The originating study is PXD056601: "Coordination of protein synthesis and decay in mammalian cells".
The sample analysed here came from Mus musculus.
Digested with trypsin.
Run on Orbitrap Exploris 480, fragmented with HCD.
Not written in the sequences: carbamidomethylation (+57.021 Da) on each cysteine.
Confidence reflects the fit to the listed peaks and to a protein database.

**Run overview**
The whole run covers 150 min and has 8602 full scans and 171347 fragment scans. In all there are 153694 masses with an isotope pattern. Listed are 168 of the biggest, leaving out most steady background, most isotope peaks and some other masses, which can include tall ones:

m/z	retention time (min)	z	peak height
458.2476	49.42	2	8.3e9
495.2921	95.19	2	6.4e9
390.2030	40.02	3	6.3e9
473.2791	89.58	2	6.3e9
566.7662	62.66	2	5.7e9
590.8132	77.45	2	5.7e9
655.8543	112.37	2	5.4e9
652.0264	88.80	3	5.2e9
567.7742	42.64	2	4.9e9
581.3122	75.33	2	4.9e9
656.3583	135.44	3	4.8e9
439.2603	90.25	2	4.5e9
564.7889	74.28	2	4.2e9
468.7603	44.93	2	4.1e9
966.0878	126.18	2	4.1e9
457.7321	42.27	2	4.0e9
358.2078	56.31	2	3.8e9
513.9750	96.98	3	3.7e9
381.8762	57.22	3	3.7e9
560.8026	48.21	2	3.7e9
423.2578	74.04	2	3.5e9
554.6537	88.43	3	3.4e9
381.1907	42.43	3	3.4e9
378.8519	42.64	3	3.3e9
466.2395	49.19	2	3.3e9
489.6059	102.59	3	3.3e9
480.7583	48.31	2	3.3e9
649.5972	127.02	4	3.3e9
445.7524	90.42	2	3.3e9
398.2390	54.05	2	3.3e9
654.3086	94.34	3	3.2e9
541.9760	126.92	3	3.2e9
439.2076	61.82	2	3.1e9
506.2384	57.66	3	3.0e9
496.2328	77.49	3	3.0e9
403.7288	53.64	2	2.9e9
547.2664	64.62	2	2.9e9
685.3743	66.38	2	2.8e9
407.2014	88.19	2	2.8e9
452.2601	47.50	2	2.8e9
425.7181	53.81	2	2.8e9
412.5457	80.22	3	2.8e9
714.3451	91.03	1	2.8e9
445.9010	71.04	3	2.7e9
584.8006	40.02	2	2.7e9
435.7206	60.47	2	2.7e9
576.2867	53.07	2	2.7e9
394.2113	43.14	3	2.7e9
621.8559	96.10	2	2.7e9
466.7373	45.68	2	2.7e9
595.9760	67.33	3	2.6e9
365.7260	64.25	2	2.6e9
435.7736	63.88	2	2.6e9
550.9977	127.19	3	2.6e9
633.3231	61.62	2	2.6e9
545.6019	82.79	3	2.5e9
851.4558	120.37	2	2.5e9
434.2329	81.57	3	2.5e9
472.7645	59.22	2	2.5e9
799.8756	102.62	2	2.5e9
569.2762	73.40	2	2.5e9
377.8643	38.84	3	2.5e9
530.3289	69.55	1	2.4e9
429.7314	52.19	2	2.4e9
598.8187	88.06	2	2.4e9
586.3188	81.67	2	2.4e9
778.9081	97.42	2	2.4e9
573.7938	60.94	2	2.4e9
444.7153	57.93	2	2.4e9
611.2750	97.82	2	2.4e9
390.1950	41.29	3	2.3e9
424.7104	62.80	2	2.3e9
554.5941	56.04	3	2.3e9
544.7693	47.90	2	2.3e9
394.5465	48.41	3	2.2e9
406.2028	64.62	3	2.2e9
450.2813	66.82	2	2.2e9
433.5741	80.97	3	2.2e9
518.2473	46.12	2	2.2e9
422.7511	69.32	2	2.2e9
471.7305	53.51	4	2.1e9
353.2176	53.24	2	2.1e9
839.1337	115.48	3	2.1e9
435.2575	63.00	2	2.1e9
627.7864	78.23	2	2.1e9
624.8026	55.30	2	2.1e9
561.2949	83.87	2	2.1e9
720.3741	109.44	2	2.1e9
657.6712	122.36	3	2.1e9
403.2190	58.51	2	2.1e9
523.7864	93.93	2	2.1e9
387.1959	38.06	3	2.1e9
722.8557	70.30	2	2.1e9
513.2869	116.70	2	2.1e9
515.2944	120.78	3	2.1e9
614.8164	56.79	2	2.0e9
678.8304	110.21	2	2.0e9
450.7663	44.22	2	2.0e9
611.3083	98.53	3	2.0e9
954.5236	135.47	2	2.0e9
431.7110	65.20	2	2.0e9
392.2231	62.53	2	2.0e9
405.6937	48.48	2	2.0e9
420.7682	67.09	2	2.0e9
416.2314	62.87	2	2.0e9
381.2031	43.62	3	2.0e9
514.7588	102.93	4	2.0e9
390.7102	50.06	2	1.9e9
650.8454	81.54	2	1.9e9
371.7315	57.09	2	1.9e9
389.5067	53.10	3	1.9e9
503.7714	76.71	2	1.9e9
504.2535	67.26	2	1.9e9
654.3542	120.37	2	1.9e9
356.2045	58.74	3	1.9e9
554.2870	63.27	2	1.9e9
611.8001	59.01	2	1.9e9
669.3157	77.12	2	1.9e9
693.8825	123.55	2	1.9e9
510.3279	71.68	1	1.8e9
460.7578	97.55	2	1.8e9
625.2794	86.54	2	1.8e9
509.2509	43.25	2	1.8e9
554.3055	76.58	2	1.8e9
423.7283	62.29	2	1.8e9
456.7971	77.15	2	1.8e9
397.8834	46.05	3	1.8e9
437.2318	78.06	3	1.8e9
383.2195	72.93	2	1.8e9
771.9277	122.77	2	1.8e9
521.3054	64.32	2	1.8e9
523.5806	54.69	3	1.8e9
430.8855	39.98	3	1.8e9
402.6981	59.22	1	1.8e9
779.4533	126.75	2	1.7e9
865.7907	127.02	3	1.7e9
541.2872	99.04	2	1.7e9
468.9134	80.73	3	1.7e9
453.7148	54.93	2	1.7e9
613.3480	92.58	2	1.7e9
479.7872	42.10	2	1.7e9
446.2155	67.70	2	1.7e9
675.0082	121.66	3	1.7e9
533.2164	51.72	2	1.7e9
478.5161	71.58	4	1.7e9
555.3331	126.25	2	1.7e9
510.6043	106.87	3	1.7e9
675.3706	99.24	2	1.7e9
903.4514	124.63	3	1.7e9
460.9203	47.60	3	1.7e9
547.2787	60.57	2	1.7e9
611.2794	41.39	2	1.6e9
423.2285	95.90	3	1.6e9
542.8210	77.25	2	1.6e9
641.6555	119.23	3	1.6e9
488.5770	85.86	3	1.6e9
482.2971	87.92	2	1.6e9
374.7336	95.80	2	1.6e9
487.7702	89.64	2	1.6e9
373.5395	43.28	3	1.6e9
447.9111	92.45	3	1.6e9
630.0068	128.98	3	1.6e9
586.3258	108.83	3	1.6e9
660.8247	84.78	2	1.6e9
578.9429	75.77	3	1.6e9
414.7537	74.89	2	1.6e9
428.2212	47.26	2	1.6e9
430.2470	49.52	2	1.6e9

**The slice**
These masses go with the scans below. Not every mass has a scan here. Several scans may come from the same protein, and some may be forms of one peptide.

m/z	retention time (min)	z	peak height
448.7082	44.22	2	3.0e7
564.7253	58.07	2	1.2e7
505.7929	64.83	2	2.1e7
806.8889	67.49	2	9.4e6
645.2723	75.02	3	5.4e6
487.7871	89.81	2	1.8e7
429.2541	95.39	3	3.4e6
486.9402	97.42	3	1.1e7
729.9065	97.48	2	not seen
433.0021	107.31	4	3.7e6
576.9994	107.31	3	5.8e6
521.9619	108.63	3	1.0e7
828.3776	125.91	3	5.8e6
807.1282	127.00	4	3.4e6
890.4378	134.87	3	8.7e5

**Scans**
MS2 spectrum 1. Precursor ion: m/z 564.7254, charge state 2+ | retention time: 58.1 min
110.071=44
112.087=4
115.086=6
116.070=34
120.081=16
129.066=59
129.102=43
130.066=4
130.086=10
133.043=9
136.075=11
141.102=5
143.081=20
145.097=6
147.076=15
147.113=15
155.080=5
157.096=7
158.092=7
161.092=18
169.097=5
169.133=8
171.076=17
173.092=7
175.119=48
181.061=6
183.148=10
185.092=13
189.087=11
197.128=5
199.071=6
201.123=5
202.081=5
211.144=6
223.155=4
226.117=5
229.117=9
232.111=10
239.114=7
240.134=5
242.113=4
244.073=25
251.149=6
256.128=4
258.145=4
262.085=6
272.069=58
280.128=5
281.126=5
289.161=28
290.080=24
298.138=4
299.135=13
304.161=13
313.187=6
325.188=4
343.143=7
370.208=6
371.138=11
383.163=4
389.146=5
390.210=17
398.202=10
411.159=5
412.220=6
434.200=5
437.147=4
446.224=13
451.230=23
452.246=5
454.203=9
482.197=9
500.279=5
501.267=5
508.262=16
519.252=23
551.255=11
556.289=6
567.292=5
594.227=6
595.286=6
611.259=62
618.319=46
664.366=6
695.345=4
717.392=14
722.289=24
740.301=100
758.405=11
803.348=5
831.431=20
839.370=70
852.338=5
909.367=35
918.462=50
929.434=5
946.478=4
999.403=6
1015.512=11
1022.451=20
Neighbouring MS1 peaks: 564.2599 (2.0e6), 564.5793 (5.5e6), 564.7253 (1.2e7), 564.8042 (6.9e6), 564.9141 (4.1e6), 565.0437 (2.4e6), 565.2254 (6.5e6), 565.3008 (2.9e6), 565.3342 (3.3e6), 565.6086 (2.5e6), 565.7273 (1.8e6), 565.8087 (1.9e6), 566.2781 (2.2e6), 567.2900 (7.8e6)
Best match: ECVECFER
Certainty: firm, 99%
Protein: Tetratricopeptide repeat protein 27 (Ttc27, Q8CD92)
Annotation: {"y1": 175.119, "y2": 304.161, "y3": 451.230, "y4": 611.259, "y5": 740.301, "y6": 839.370, "y7": 999.403, "b2": 290.080, "b3": 389.146, "y1-NH3": 158.092, "y3-NH3": 434.200, "y4-NH3": 594.227, "y5-H2O": 722.289, "b2-H2O": 272.069, "b3-H2O": 371.138, "a2": 262.085, "int ECF": 437.147, "imm(R-NH3)": 112.087, "imm(F)": 120.081, "imm(C(cam))": 133.043}

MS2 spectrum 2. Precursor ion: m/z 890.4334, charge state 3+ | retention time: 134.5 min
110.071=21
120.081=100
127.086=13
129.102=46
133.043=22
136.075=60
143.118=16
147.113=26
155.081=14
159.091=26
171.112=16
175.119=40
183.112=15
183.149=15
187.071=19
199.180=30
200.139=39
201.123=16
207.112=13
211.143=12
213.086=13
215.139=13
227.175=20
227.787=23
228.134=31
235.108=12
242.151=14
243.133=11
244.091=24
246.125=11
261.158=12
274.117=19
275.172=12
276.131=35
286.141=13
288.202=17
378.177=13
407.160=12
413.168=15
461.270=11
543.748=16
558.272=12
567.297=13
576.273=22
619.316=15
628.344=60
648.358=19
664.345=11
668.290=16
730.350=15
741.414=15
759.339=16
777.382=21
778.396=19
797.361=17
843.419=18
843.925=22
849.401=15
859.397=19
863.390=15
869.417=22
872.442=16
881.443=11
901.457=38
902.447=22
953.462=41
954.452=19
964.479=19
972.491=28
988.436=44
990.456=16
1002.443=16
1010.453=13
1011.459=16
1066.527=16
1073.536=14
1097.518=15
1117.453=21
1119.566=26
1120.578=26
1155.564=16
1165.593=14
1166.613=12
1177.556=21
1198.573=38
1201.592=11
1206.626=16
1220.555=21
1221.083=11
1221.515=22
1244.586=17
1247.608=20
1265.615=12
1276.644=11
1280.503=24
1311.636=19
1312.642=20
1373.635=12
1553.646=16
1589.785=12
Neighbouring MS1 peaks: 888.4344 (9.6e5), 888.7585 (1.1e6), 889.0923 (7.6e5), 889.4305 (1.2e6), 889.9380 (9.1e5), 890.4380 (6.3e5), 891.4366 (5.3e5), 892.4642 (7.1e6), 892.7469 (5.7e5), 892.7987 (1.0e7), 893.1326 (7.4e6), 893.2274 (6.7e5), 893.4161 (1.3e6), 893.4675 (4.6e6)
Best match: FQMPDLCAEELAVVLGVCTNFQK
Certainty: good, 90%
Protein: Tetratricopeptide repeat protein 27 (Ttc27, Q8CD92)
Annotation: {"y1": 147.113, "y2": 275.172, "y6": 797.361, "y8": 953.462, "y9": 1066.527, "y10": 1165.593, "b2": 276.131, "b10": 1221.515, "y1-H2O": 129.102, "y5-H2O": 619.316, "imm(F)": 120.081, "imm(C(cam))": 133.043}

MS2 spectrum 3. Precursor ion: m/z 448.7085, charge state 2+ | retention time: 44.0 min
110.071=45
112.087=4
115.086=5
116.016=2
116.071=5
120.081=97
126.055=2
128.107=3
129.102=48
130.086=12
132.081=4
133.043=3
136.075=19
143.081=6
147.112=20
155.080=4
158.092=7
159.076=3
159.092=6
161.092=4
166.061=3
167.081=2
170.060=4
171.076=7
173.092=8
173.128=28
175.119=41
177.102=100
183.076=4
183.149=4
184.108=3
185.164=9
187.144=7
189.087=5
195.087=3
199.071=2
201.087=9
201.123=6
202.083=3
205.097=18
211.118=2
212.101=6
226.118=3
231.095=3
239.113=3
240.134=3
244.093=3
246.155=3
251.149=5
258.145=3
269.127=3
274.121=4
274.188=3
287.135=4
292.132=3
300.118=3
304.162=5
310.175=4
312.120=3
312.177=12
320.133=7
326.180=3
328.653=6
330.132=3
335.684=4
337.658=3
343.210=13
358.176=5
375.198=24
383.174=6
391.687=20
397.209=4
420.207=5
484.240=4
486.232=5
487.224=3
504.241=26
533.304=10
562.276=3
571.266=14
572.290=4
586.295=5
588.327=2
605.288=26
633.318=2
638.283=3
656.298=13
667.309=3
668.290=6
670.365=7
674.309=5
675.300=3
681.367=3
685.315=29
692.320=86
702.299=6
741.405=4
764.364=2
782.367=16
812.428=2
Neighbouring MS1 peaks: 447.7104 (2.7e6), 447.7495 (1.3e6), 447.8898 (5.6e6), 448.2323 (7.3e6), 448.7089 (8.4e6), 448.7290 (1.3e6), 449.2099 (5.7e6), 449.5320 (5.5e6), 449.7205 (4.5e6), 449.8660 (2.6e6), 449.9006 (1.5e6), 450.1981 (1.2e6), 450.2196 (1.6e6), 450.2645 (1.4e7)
Best match: GFSTEAER
Certainty: firm, 99%
Protein: Tetratricopeptide repeat protein 27 (Ttc27, Q8CD92)
Annotation: {"y1": 175.119, "y2": 304.162, "y3": 375.198, "y4": 504.241, "y5": 605.288, "y6": 692.320, "b2": 205.097, "b3": 292.132, "y1-NH3": 158.092, "y2-NH3": 287.135, "y3-NH3": 358.176, "y4-H2O": 486.232, "y6-H2O": 674.309, "y6-NH3": 675.300, "y6-H2O(2+)": 337.658, "b3-H2O": 274.121, "a2": 177.102, "int ST-CO": 161.092, "int ST-H2O": 171.076, "int EA-CO": 173.092, "int EA-H2O": 183.076, "int ST": 189.087, "int EA": 201.087, "int TE": 231.095, "int EAE-H2O": 312.120, "int EAE": 330.132, "imm(R-NH3)": 112.087, "imm(F)": 120.081}

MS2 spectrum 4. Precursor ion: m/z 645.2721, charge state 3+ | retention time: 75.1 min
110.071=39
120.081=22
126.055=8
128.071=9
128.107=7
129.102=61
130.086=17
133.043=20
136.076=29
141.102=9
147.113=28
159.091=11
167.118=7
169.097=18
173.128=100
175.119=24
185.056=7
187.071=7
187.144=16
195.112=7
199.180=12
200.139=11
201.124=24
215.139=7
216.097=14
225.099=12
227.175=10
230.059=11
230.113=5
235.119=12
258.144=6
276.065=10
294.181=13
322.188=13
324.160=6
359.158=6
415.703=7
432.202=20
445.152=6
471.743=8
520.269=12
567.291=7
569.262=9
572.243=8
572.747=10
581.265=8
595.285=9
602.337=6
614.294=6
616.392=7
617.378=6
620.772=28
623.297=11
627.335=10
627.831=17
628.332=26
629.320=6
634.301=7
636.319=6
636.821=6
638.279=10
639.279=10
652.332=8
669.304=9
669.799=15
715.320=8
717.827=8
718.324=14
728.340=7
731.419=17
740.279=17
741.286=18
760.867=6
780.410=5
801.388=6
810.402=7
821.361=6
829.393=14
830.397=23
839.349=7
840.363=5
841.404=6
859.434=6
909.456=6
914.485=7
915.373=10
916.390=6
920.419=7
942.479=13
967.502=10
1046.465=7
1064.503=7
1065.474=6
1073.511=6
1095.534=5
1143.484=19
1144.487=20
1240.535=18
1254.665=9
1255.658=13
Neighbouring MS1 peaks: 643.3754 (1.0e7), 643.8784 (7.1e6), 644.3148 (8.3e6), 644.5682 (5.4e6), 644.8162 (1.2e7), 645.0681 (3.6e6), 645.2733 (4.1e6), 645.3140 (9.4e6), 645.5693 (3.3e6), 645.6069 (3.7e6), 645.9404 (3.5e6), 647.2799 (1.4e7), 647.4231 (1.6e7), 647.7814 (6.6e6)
Best match: CDTQSSCWEKDATAFK
Certainty: good, 90%
Protein: Tetratricopeptide repeat protein 27 (Ttc27, Q8CD92)
Annotation: {"y1": 147.113, "y2": 294.181, "y6": 652.332, "y7": 780.410, "y8": 909.456, "y9": 1095.534, "y12(2+)": 715.320, "b2": 276.065, "y1-H2O": 129.102, "y1-NH3": 130.086, "y5-NH3": 520.269, "y14-NH3(2+)": 821.361, "a1": 133.043, "prec-H2O(3+)": 639.279, "imm(F)": 120.081, "imm(W)": 159.091}
Likely co-fragmented peptide: TVTIENHPHLPPPPMCSVHPCR, charge 4, m/z 644.81; its peaks: y1 175.119, b2 201.124, y3 432.202, y4 569.262, y9 1143.484, y10 1240.535

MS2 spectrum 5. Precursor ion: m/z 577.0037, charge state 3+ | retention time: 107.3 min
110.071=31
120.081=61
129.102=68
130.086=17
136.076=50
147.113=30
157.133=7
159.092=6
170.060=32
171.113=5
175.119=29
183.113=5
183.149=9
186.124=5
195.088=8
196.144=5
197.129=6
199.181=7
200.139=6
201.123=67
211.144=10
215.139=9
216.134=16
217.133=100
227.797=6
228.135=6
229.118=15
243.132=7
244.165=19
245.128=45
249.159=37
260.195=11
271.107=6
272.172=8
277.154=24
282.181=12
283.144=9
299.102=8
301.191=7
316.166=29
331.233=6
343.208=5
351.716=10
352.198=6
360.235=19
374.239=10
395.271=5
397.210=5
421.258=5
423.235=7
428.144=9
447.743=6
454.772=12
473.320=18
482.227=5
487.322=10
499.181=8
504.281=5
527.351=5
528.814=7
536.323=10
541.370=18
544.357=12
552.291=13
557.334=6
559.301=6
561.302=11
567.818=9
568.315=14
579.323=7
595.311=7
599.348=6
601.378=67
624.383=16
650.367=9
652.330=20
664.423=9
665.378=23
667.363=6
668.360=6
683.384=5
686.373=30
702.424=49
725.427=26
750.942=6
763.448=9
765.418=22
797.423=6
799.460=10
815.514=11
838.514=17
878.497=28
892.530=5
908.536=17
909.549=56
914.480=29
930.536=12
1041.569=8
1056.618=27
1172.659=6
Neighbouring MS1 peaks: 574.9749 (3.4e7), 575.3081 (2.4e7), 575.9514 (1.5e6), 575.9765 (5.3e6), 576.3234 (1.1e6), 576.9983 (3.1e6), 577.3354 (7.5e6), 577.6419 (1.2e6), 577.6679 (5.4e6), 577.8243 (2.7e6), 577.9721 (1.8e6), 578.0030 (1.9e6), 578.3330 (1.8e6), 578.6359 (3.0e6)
Best match: DISKLEIDLTGALGKR
Certainty: good, 90%
Protein: Tetratricopeptide repeat protein 27 (Ttc27, Q8CD92)
Annotation: {"y1": 175.119, "y3": 360.235, "y4": 473.320, "y5": 544.357, "y6": 601.378, "y6(2+)": 301.191, "y7": 702.424, "y7(2+)": 351.716, "y8": 815.514, "y9": 930.536, "y11": 1172.659, "y14(2+)": 750.942, "b2": 229.118, "b5": 557.334, "b6": 686.373, "b7": 799.460, "b8": 914.480, "y3-NH3": 343.208, "b6-H2O": 668.360, "a2": 201.123}
Likely co-fragmented peptide: IYIIGSFVDK, charge 2, m/z 577.83; its peaks: y1 147.113, b2 277.154, y5 595.311, y6 652.330, y7 765.418, y8 878.497

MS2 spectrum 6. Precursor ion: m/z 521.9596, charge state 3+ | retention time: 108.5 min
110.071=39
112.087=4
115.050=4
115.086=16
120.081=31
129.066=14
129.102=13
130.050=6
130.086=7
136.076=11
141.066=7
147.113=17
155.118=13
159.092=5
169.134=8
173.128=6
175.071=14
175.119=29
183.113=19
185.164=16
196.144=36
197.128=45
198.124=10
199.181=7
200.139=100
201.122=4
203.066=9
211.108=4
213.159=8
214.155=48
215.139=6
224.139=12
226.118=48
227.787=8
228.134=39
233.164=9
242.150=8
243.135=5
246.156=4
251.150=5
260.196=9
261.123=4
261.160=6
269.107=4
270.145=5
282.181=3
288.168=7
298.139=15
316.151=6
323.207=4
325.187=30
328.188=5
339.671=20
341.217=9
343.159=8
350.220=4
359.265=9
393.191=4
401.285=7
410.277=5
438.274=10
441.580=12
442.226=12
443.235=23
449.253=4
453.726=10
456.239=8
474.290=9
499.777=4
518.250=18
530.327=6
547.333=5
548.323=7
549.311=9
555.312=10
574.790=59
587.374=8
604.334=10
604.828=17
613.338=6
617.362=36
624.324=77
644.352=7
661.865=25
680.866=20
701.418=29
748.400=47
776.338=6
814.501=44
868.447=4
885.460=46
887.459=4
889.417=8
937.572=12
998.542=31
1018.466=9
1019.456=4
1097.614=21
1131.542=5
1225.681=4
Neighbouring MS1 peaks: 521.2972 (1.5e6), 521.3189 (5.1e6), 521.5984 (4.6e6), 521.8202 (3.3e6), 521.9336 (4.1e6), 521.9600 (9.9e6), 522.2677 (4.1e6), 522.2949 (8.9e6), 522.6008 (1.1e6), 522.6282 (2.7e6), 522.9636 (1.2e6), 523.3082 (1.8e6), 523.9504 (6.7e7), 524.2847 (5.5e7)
Best match: QLPQVLHMSELLR
Certainty: firm, 99%
Protein: Superkiller complex protein 2 (Skic2, Q6NZR5)
Annotation: {"y1": 175.119, "y3": 401.285, "y4": 530.327, "y5": 617.362, "y6": 748.400, "y7": 885.460, "y7(2+)": 443.235, "y8": 998.542, "y8(2+)": 499.777, "y9": 1097.614, "y9(2+)": 549.311, "y10": 1225.681, "y10(2+)": 613.338, "y11(2+)": 661.865, "y11(3+)": 441.580, "b2": 242.150, "y10-H2O(2+)": 604.334, "y10-NH3(2+)": 604.828, "b2-H2O": 224.139, "b4-H2O": 449.253, "b5-H2O": 548.323, "a2": 214.155, "int PQV": 325.187, "int VLH": 350.220, "int LPQV": 438.274, "imm(H)": 110.071, "imm(R-NH3)": 112.087}
Likely co-fragmented peptide: NLLNLDVIK, charge 2, m/z 521.32; its peaks: y1 147.113, b2 228.134, y2 260.196, b3 341.217, y3 359.265, y4 474.290, y5 587.374, y6 701.418, y7 814.501

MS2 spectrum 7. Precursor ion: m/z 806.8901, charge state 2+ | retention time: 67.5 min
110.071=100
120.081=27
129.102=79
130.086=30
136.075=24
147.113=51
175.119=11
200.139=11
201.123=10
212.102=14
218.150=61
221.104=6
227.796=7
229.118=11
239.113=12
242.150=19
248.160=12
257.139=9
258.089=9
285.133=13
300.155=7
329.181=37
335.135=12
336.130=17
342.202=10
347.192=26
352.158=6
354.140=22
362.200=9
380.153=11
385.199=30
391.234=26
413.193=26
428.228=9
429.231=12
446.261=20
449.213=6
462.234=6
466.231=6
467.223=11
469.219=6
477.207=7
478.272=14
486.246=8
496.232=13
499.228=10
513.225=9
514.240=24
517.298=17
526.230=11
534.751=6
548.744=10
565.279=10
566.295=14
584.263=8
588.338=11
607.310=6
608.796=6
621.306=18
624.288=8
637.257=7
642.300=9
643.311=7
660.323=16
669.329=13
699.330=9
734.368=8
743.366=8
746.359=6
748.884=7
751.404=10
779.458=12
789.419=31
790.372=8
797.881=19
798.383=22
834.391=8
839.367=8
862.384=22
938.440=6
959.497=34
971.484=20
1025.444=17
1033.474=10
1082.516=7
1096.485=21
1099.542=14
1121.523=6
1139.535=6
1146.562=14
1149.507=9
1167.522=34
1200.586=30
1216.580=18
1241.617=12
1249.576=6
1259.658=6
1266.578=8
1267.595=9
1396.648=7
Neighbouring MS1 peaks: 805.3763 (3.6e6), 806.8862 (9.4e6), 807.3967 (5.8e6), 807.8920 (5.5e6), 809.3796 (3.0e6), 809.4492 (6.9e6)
Best match: GAFHTQGYYAAVEAK
Certainty: firm, 99%
Protein: Superkiller complex protein 2 (Skic2, Q6NZR5)
Annotation: {"y1": 147.113, "y2": 218.150, "y3": 347.192, "y4": 446.261, "y5": 517.298, "y6": 588.338, "y7": 751.404, "y9": 971.484, "y9(2+)": 486.246, "y10": 1099.542, "y11": 1200.586, "y12(2+)": 669.329, "b4": 413.193, "b5": 514.240, "b6": 642.300, "b8": 862.384, "b9": 1025.444, "b9(2+)": 513.225, "b10": 1096.485, "b10(2+)": 548.744, "b11": 1167.522, "b11(2+)": 584.263, "y1-H2O": 129.102, "y1-NH3": 130.086, "y2-H2O": 200.139, "y2-NH3": 201.123, "y3-H2O": 329.181, "y4-NH3": 429.231, "y7-NH3": 734.368, "y10-NH3": 1082.516, "y12-H2O(2+)": 660.323, "b5-H2O": 496.232, "b6-H2O": 624.288, "b11-H2O": 1149.507, "a4": 385.199, "a8": 834.391, "prec-H2O(2+)": 797.881, "prec-NH3(2+)": 798.383, "int HT-H2O": 221.104, "int VE": 229.118, "int HT": 239.113, "int AAV": 242.150, "int FH-CO": 257.139, "int FH": 285.133, "int AVE": 300.155, "imm(H)": 110.071, "imm(F)": 120.081, "imm(Y)": 136.075}

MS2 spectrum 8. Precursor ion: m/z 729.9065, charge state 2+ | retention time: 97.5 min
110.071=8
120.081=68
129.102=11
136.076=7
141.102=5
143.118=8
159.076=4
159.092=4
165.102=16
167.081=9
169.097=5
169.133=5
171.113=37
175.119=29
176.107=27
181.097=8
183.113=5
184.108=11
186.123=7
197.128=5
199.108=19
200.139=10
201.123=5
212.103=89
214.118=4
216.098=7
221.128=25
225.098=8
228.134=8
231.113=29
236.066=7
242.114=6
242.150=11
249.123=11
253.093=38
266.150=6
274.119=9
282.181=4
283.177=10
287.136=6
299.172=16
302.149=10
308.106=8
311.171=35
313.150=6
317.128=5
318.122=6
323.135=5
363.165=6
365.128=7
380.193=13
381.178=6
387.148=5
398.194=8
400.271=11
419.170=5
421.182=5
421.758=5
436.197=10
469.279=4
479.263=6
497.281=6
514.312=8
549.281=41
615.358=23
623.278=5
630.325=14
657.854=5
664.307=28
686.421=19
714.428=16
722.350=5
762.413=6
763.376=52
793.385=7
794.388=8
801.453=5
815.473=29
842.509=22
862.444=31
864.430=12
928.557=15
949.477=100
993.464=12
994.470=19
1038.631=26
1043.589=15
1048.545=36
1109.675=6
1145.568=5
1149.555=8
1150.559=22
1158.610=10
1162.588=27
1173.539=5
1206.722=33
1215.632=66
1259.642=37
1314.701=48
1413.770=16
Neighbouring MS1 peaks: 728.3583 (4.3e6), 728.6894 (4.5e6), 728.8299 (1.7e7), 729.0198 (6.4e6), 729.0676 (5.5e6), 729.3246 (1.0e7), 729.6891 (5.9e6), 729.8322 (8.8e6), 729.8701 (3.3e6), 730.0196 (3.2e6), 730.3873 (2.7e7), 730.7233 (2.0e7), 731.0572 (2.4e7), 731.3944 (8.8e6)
Best match: DHPAPVPGLLSLSR
Certainty: good, 90%
Protein: Superkiller complex protein 2 (Skic2, Q6NZR5)
Annotation: {"y1": 175.119, "y8": 842.509, "y8(2+)": 421.758, "y10": 1038.631, "y11": 1109.675, "y12": 1206.722, "b2": 253.093, "b4": 421.182, "a2": 225.098, "imm(H)": 110.071}
Likely co-fragmented peptide: FCGVEAAVSEMTR, charge 2, m/z 728.83; its peaks: b2 308.106, b3 365.128, y5 623.278, y6 722.350, y7 793.385, y9 993.464, y11 1149.555

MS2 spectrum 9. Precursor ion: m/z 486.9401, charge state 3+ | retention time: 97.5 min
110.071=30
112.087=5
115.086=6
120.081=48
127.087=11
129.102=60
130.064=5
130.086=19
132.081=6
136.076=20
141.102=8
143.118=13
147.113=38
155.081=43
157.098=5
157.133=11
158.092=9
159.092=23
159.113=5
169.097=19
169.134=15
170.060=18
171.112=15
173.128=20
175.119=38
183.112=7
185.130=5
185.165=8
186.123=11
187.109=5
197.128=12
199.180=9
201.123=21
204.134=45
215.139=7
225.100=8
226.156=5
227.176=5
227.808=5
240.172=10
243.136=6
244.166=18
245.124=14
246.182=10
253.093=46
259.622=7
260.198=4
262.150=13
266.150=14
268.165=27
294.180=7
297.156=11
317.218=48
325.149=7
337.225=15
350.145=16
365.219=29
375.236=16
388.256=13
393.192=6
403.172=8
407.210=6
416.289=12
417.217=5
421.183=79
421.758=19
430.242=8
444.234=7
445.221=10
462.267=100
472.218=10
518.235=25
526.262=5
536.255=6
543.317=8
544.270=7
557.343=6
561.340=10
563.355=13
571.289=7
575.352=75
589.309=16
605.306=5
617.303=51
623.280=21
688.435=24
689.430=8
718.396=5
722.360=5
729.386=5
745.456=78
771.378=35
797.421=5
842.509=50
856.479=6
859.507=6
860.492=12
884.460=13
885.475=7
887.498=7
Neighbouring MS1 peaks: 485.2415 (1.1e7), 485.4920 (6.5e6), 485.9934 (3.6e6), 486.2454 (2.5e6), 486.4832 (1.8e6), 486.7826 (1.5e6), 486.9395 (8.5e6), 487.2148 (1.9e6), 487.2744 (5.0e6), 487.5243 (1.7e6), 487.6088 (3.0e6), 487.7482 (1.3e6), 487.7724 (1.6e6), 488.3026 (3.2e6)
The same neutral mass as scan 8, in a different charge state and at about the same time. Shared peaks include that scan's b2, b4, y1, y8 and y8(2+).
Best match: DHPAPVPGLLSLSR
Certainty: firm, 99%
Protein: Superkiller complex protein 2 (Skic2, Q6NZR5)
Annotation: {"y1": 175.119, "y2": 262.150, "y3": 375.236, "y4": 462.267, "y5": 575.352, "y6": 688.435, "y7": 745.456, "y8": 842.509, "y8(2+)": 421.758, "b2": 253.093, "b3": 350.145, "b4": 421.183, "b5": 518.235, "b5(2+)": 259.622, "b6": 617.303, "b8": 771.378, "b9": 884.460, "y1-NH3": 158.092, "y2-NH3": 245.124, "y5-H2O": 557.343, "b4-H2O": 403.172, "a2": 225.100, "a6": 589.309, "int PG-CO": 127.087, "int PA-CO": 141.102, "int GL-CO": 143.118, "int PG": 155.081, "int PA": 169.097, "int PV-CO": 169.134, "int GL": 171.112, "int LS-CO": 173.128, "int LS-H2O": 183.112, "int PV": 197.128, "int LL-CO": 199.180, "int LS": 201.123, "int LL": 227.176, "int PAP": 266.150, "int APV": 268.165, "int PVP": 294.180, "int PAPV": 365.219, "imm(H)": 110.071, "imm(R-NH3)": 112.087}

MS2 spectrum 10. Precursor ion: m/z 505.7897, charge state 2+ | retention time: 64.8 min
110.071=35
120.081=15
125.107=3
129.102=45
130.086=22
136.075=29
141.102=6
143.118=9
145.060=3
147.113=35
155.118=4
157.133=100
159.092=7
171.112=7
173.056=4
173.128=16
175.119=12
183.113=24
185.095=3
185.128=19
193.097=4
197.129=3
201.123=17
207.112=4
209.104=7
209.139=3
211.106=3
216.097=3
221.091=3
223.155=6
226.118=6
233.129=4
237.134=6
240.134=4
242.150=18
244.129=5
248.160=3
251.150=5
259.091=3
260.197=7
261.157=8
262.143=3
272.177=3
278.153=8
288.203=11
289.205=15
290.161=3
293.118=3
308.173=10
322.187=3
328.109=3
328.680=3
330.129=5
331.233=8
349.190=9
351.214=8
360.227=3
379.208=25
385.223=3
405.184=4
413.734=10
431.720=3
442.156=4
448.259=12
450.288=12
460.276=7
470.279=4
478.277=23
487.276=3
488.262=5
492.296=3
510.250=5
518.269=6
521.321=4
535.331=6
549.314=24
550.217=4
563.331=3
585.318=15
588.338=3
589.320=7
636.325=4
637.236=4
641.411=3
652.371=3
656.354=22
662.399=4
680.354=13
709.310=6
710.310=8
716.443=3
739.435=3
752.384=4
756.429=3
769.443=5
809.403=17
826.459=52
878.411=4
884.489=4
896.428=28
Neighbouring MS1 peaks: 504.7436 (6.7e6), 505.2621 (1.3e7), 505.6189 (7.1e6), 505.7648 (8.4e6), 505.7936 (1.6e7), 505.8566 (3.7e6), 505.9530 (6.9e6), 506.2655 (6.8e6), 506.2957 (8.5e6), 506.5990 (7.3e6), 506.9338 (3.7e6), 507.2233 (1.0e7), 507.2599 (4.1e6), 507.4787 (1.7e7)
Best match: AIGLAHVAMK
Certainty: good, 90%
Protein: Tetratricopeptide repeat protein 27 (Ttc27, Q8CD92)
Annotation: {"y1": 147.113, "y2": 278.153, "y3": 349.190, "y4": 448.259, "y5": 585.318, "y6": 656.354, "y6(2+)": 328.680, "y7": 769.443, "y7(2+)": 385.223, "y8": 826.459, "y8(2+)": 413.734, "y9(2+)": 470.279, "b2": 185.128, "b3": 242.150, "b6": 563.331, "b7": 662.399, "y1-H2O": 129.102, "y1-NH3": 130.086, "a2": 157.133, "int AHV": 308.173, "int LAH": 322.187, "int GLAH": 379.208, "imm(H)": 110.071}

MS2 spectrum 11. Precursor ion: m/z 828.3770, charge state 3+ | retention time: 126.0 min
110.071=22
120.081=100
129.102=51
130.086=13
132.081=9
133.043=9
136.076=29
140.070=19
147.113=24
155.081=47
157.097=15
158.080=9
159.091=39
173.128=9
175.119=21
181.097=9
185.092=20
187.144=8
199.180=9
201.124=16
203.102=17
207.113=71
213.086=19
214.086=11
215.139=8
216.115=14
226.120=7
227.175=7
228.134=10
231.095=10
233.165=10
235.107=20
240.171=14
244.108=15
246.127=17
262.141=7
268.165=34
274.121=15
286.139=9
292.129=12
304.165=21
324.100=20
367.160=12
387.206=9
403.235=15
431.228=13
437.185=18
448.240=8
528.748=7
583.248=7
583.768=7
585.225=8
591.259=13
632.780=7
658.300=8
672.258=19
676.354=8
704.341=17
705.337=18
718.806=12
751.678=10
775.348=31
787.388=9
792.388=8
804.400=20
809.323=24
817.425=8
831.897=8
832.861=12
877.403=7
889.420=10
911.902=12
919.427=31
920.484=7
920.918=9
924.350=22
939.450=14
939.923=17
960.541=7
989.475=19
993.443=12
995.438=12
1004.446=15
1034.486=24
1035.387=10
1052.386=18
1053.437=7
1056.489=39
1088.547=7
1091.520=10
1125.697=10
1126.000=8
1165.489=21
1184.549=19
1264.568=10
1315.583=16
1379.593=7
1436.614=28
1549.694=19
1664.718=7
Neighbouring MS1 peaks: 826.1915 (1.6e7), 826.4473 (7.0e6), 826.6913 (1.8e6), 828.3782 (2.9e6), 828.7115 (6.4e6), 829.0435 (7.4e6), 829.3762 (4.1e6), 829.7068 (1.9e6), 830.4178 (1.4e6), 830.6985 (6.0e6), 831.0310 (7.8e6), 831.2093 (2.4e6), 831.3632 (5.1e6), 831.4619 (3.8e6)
Best match: ETPGLYCLLGDVLQDHSCYDK
Certainty: firm, 99%
Protein: Tetratricopeptide repeat protein 27 (Ttc27, Q8CD92)
Annotation: {"y1": 147.113, "y2": 262.141, "y4": 585.225, "y5": 672.258, "y6": 809.323, "y7": 924.350, "y9": 1165.489, "y9(2+)": 583.248, "y10": 1264.568, "y10(2+)": 632.780, "y11": 1379.593, "y12": 1436.614, "y12(2+)": 718.806, "y13": 1549.694, "y13(2+)": 775.348, "y14(2+)": 831.897, "y15(2+)": 911.902, "y16(2+)": 993.443, "y19(3+)": 751.678, "b2": 231.095, "y1-H2O": 129.102, "y1-NH3": 130.086, "y8-NH3": 1035.387, "b2-H2O": 213.086, "b4-H2O": 367.160, "a2": 203.102, "int PGL": 268.165, "int LGD": 286.139, "int CLL": 387.206, "int PGLY": 431.228, "int LYC": 437.185, "int PGLYC": 591.259, "int PGLYCL": 704.341, "imm(H)": 110.071, "imm(C(cam))": 133.043, "imm(Y)": 136.076}
Likely co-fragmented peptide: SFGWETLDSFMQHDVQELCR, charge 3, m/z 829.03; its peaks: y1 175.119, b2 235.107, b3 292.129, y5 705.337, y6 804.400, y7 919.427, y8 1056.489, y9 1184.549, y10 1315.583, y13 1664.718

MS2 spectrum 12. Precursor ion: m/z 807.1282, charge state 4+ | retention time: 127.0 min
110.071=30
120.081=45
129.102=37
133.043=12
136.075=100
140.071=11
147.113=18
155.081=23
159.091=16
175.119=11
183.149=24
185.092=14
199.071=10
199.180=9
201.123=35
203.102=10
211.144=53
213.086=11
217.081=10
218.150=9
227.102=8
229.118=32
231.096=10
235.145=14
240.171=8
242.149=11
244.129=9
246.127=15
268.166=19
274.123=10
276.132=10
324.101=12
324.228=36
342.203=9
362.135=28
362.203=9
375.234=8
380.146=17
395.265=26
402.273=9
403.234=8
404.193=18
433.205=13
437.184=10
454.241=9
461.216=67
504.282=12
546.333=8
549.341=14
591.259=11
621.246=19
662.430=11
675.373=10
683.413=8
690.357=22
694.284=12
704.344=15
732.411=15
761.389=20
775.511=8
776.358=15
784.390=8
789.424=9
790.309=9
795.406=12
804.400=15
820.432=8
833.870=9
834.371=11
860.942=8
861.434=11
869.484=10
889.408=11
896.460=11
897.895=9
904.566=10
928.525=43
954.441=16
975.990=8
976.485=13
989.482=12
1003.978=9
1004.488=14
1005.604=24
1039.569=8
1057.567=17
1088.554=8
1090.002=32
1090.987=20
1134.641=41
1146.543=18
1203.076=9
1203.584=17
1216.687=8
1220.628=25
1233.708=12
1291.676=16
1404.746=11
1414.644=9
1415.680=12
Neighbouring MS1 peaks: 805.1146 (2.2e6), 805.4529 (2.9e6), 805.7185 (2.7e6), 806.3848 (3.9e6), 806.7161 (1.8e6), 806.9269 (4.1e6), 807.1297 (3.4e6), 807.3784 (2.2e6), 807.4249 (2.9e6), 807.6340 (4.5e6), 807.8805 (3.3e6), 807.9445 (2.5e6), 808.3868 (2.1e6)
Compared with scan 11, this peptide measures about 742.37 Da heavier. Shared peaks include scan 11's b2. Shifted by that mass, divided by the ion's charge: scan 11's y5 to 1414.644 (y11 here), y9(2+) to 954.441 (y15(2+) here), y10(2+) to 1003.978 (y16(2+) here), y12(2+) to 1090.002 (y18(2+) here), y13(2+) to 1146.543 (y19(2+) here).
Best match: ETPGLYCLLGDVLQDHSCYDKAWELSR
Certainty: firm, 99%
Protein: Tetratricopeptide repeat protein 27 (Ttc27, Q8CD92)
Annotation: {"y1": 175.119, "y3": 375.234, "y4": 504.282, "y5": 690.357, "y6": 761.389, "y11": 1414.644, "y12(2+)": 776.358, "y13(2+)": 833.870, "y14(2+)": 897.895, "y15(2+)": 954.441, "y16(2+)": 1003.978, "y18(2+)": 1090.002, "y19(2+)": 1146.543, "y20(2+)": 1203.076, "b2": 231.096, "y4-NH3(2+)": 244.129, "b2-H2O": 213.086, "a2": 203.102, "int PGL": 268.166, "int LYC": 437.184, "int PGLYC": 591.259, "int PGLYCL": 704.344, "imm(H)": 110.071, "imm(C(cam))": 133.043, "imm(Y)": 136.075, "imm(W)": 159.091, "y13(2+) 13C": 834.371, "y16(2+) 13C": 1004.488, "y20(2+) 13C": 1203.584}
Likely co-fragmented peptide: ESYVETELIFALAK, charge 2, m/z 806.93; its peaks: y1 147.113, b2 217.081, y2 218.150, b3 380.146, y4 402.273, y5 549.341, y7 775.511, y9 1005.604, y10 1134.641, y11 1233.708

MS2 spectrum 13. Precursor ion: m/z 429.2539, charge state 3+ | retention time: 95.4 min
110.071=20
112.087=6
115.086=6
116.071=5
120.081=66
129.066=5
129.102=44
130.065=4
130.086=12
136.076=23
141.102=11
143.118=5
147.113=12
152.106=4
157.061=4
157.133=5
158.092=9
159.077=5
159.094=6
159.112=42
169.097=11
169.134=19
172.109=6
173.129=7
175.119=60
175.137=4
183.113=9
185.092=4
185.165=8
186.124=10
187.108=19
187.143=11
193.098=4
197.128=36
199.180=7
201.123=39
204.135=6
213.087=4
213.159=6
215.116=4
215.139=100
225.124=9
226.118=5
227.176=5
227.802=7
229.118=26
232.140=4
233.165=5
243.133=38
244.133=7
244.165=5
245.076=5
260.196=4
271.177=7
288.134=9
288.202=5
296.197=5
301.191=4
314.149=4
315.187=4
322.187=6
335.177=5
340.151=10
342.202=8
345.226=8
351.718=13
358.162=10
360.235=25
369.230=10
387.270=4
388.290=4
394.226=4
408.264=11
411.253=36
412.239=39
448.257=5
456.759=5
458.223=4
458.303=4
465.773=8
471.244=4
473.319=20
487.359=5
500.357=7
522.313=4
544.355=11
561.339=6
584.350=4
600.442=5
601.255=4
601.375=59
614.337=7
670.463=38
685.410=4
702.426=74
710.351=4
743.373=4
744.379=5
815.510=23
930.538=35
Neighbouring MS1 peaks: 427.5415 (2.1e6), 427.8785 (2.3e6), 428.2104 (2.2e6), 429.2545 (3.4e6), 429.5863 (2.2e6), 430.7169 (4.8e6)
Against scan 5, this peptide measures about 443.25 Da lighter. Shared peaks include scan 5's y4, y5, y6, y6(2+), y7, y7(2+), y8 and y9.
Best match: LEIDLTGALGKR
Certainty: firm, 99%
Protein: Tetratricopeptide repeat protein 27 (Ttc27, Q8CD92)
Annotation: {"y1": 175.119, "y3": 360.235, "y4": 473.319, "y5": 544.355, "y6": 601.375, "y6(2+)": 301.191, "y7": 702.426, "y7(2+)": 351.718, "y8": 815.510, "y9": 930.538, "y9(2+)": 465.773, "y10(2+)": 522.313, "b2": 243.133, "b4": 471.244, "y1-NH3": 158.092, "y3-NH3(2+)": 172.109, "y6-NH3": 584.350, "b2-H2O": 225.124, "a2": 215.139, "int EID-H2O": 340.151, "int IDL": 342.202, "int EID": 358.162, "imm(R-NH3)": 112.087}

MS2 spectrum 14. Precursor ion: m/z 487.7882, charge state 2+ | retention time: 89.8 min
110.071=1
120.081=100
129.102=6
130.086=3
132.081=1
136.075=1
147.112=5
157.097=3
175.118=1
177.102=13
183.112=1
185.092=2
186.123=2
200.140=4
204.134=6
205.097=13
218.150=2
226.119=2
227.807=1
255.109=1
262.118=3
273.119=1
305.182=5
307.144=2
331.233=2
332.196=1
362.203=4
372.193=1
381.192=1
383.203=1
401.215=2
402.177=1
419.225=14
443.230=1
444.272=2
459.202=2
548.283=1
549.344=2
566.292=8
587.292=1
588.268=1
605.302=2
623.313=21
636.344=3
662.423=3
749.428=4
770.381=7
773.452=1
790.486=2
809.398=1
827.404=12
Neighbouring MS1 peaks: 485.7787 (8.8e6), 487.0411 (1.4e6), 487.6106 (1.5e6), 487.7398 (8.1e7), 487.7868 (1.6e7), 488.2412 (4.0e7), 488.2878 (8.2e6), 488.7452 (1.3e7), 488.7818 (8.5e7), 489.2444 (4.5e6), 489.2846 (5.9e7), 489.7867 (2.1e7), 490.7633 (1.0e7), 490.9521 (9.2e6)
Best match: SPQLFALAK
Certainty: firm, 99%
Protein: Tetratricopeptide repeat protein 27 (Ttc27, Q8CD92)
Annotation: {"y1": 147.112, "y2": 218.150, "y3": 331.233, "y5": 549.344, "y6": 662.423, "y7": 790.486, "y8(2+)": 444.272, "b2": 185.092, "y1-H2O": 129.102, "y1-NH3": 130.086, "y2-H2O": 200.140, "y7-NH3": 773.452, "a2": 157.097, "int PQ": 226.119, "int LFA": 332.196, "imm(F)": 120.081}
Likely co-fragmented peptide: FGFGFGGTGK, charge 2, m/z 487.74; its peaks: y2 204.134, b2 205.097, y3 305.182, y4 362.203, y5 419.225, y6 566.292, y7 623.313, y8 770.381, y9 827.404

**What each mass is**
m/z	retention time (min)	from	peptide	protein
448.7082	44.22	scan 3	GFSTEAER	Ttc27
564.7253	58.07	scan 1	ECVECFER	Ttc27
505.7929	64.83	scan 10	AIGLAHVAMK	Ttc27
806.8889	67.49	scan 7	GAFHTQGYYAAVEAK	Skic2
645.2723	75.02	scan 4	CDTQSSCWEKDATAFK	Ttc27
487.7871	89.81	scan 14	SPQLFALAK	Ttc27
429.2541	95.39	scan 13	LEIDLTGALGKR	Ttc27
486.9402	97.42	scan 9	DHPAPVPGLLSLSR	Skic2
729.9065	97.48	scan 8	DHPAPVPGLLSLSR	Skic2
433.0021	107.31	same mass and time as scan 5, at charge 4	DISKLEIDLTGALGKR	Ttc27
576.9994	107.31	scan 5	DISKLEIDLTGALGKR	Ttc27
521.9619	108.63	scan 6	QLPQVLHMSELLR	Skic2
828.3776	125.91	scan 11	ETPGLYCLLGDVLQDHSCYDK	Ttc27
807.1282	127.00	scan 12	ETPGLYCLLGDVLQDHSCYDKAWELSR	Ttc27
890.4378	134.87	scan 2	FQMPDLCAEELAVVLGVCTNFQK	Ttc27

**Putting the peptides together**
- Scans 1, 2, 3, 4, 5, 10, 11, 12, 13 and 14: 10 peptides of Tetratricopeptide repeat protein 27 (Ttc27, Q8CD92). These scans cover residues 15-22, 204-212, 263-278, 338-360, 501-527, 549-556, 747-762 and 768-777 of its 847 residues.
- Scans 6, 7, 8 and 9: 3 peptides of Superkiller complex protein 2 (Skic2, Q6NZR5). These scans cover residues 200-213, 508-522 and 614-626 of its 1244 residues.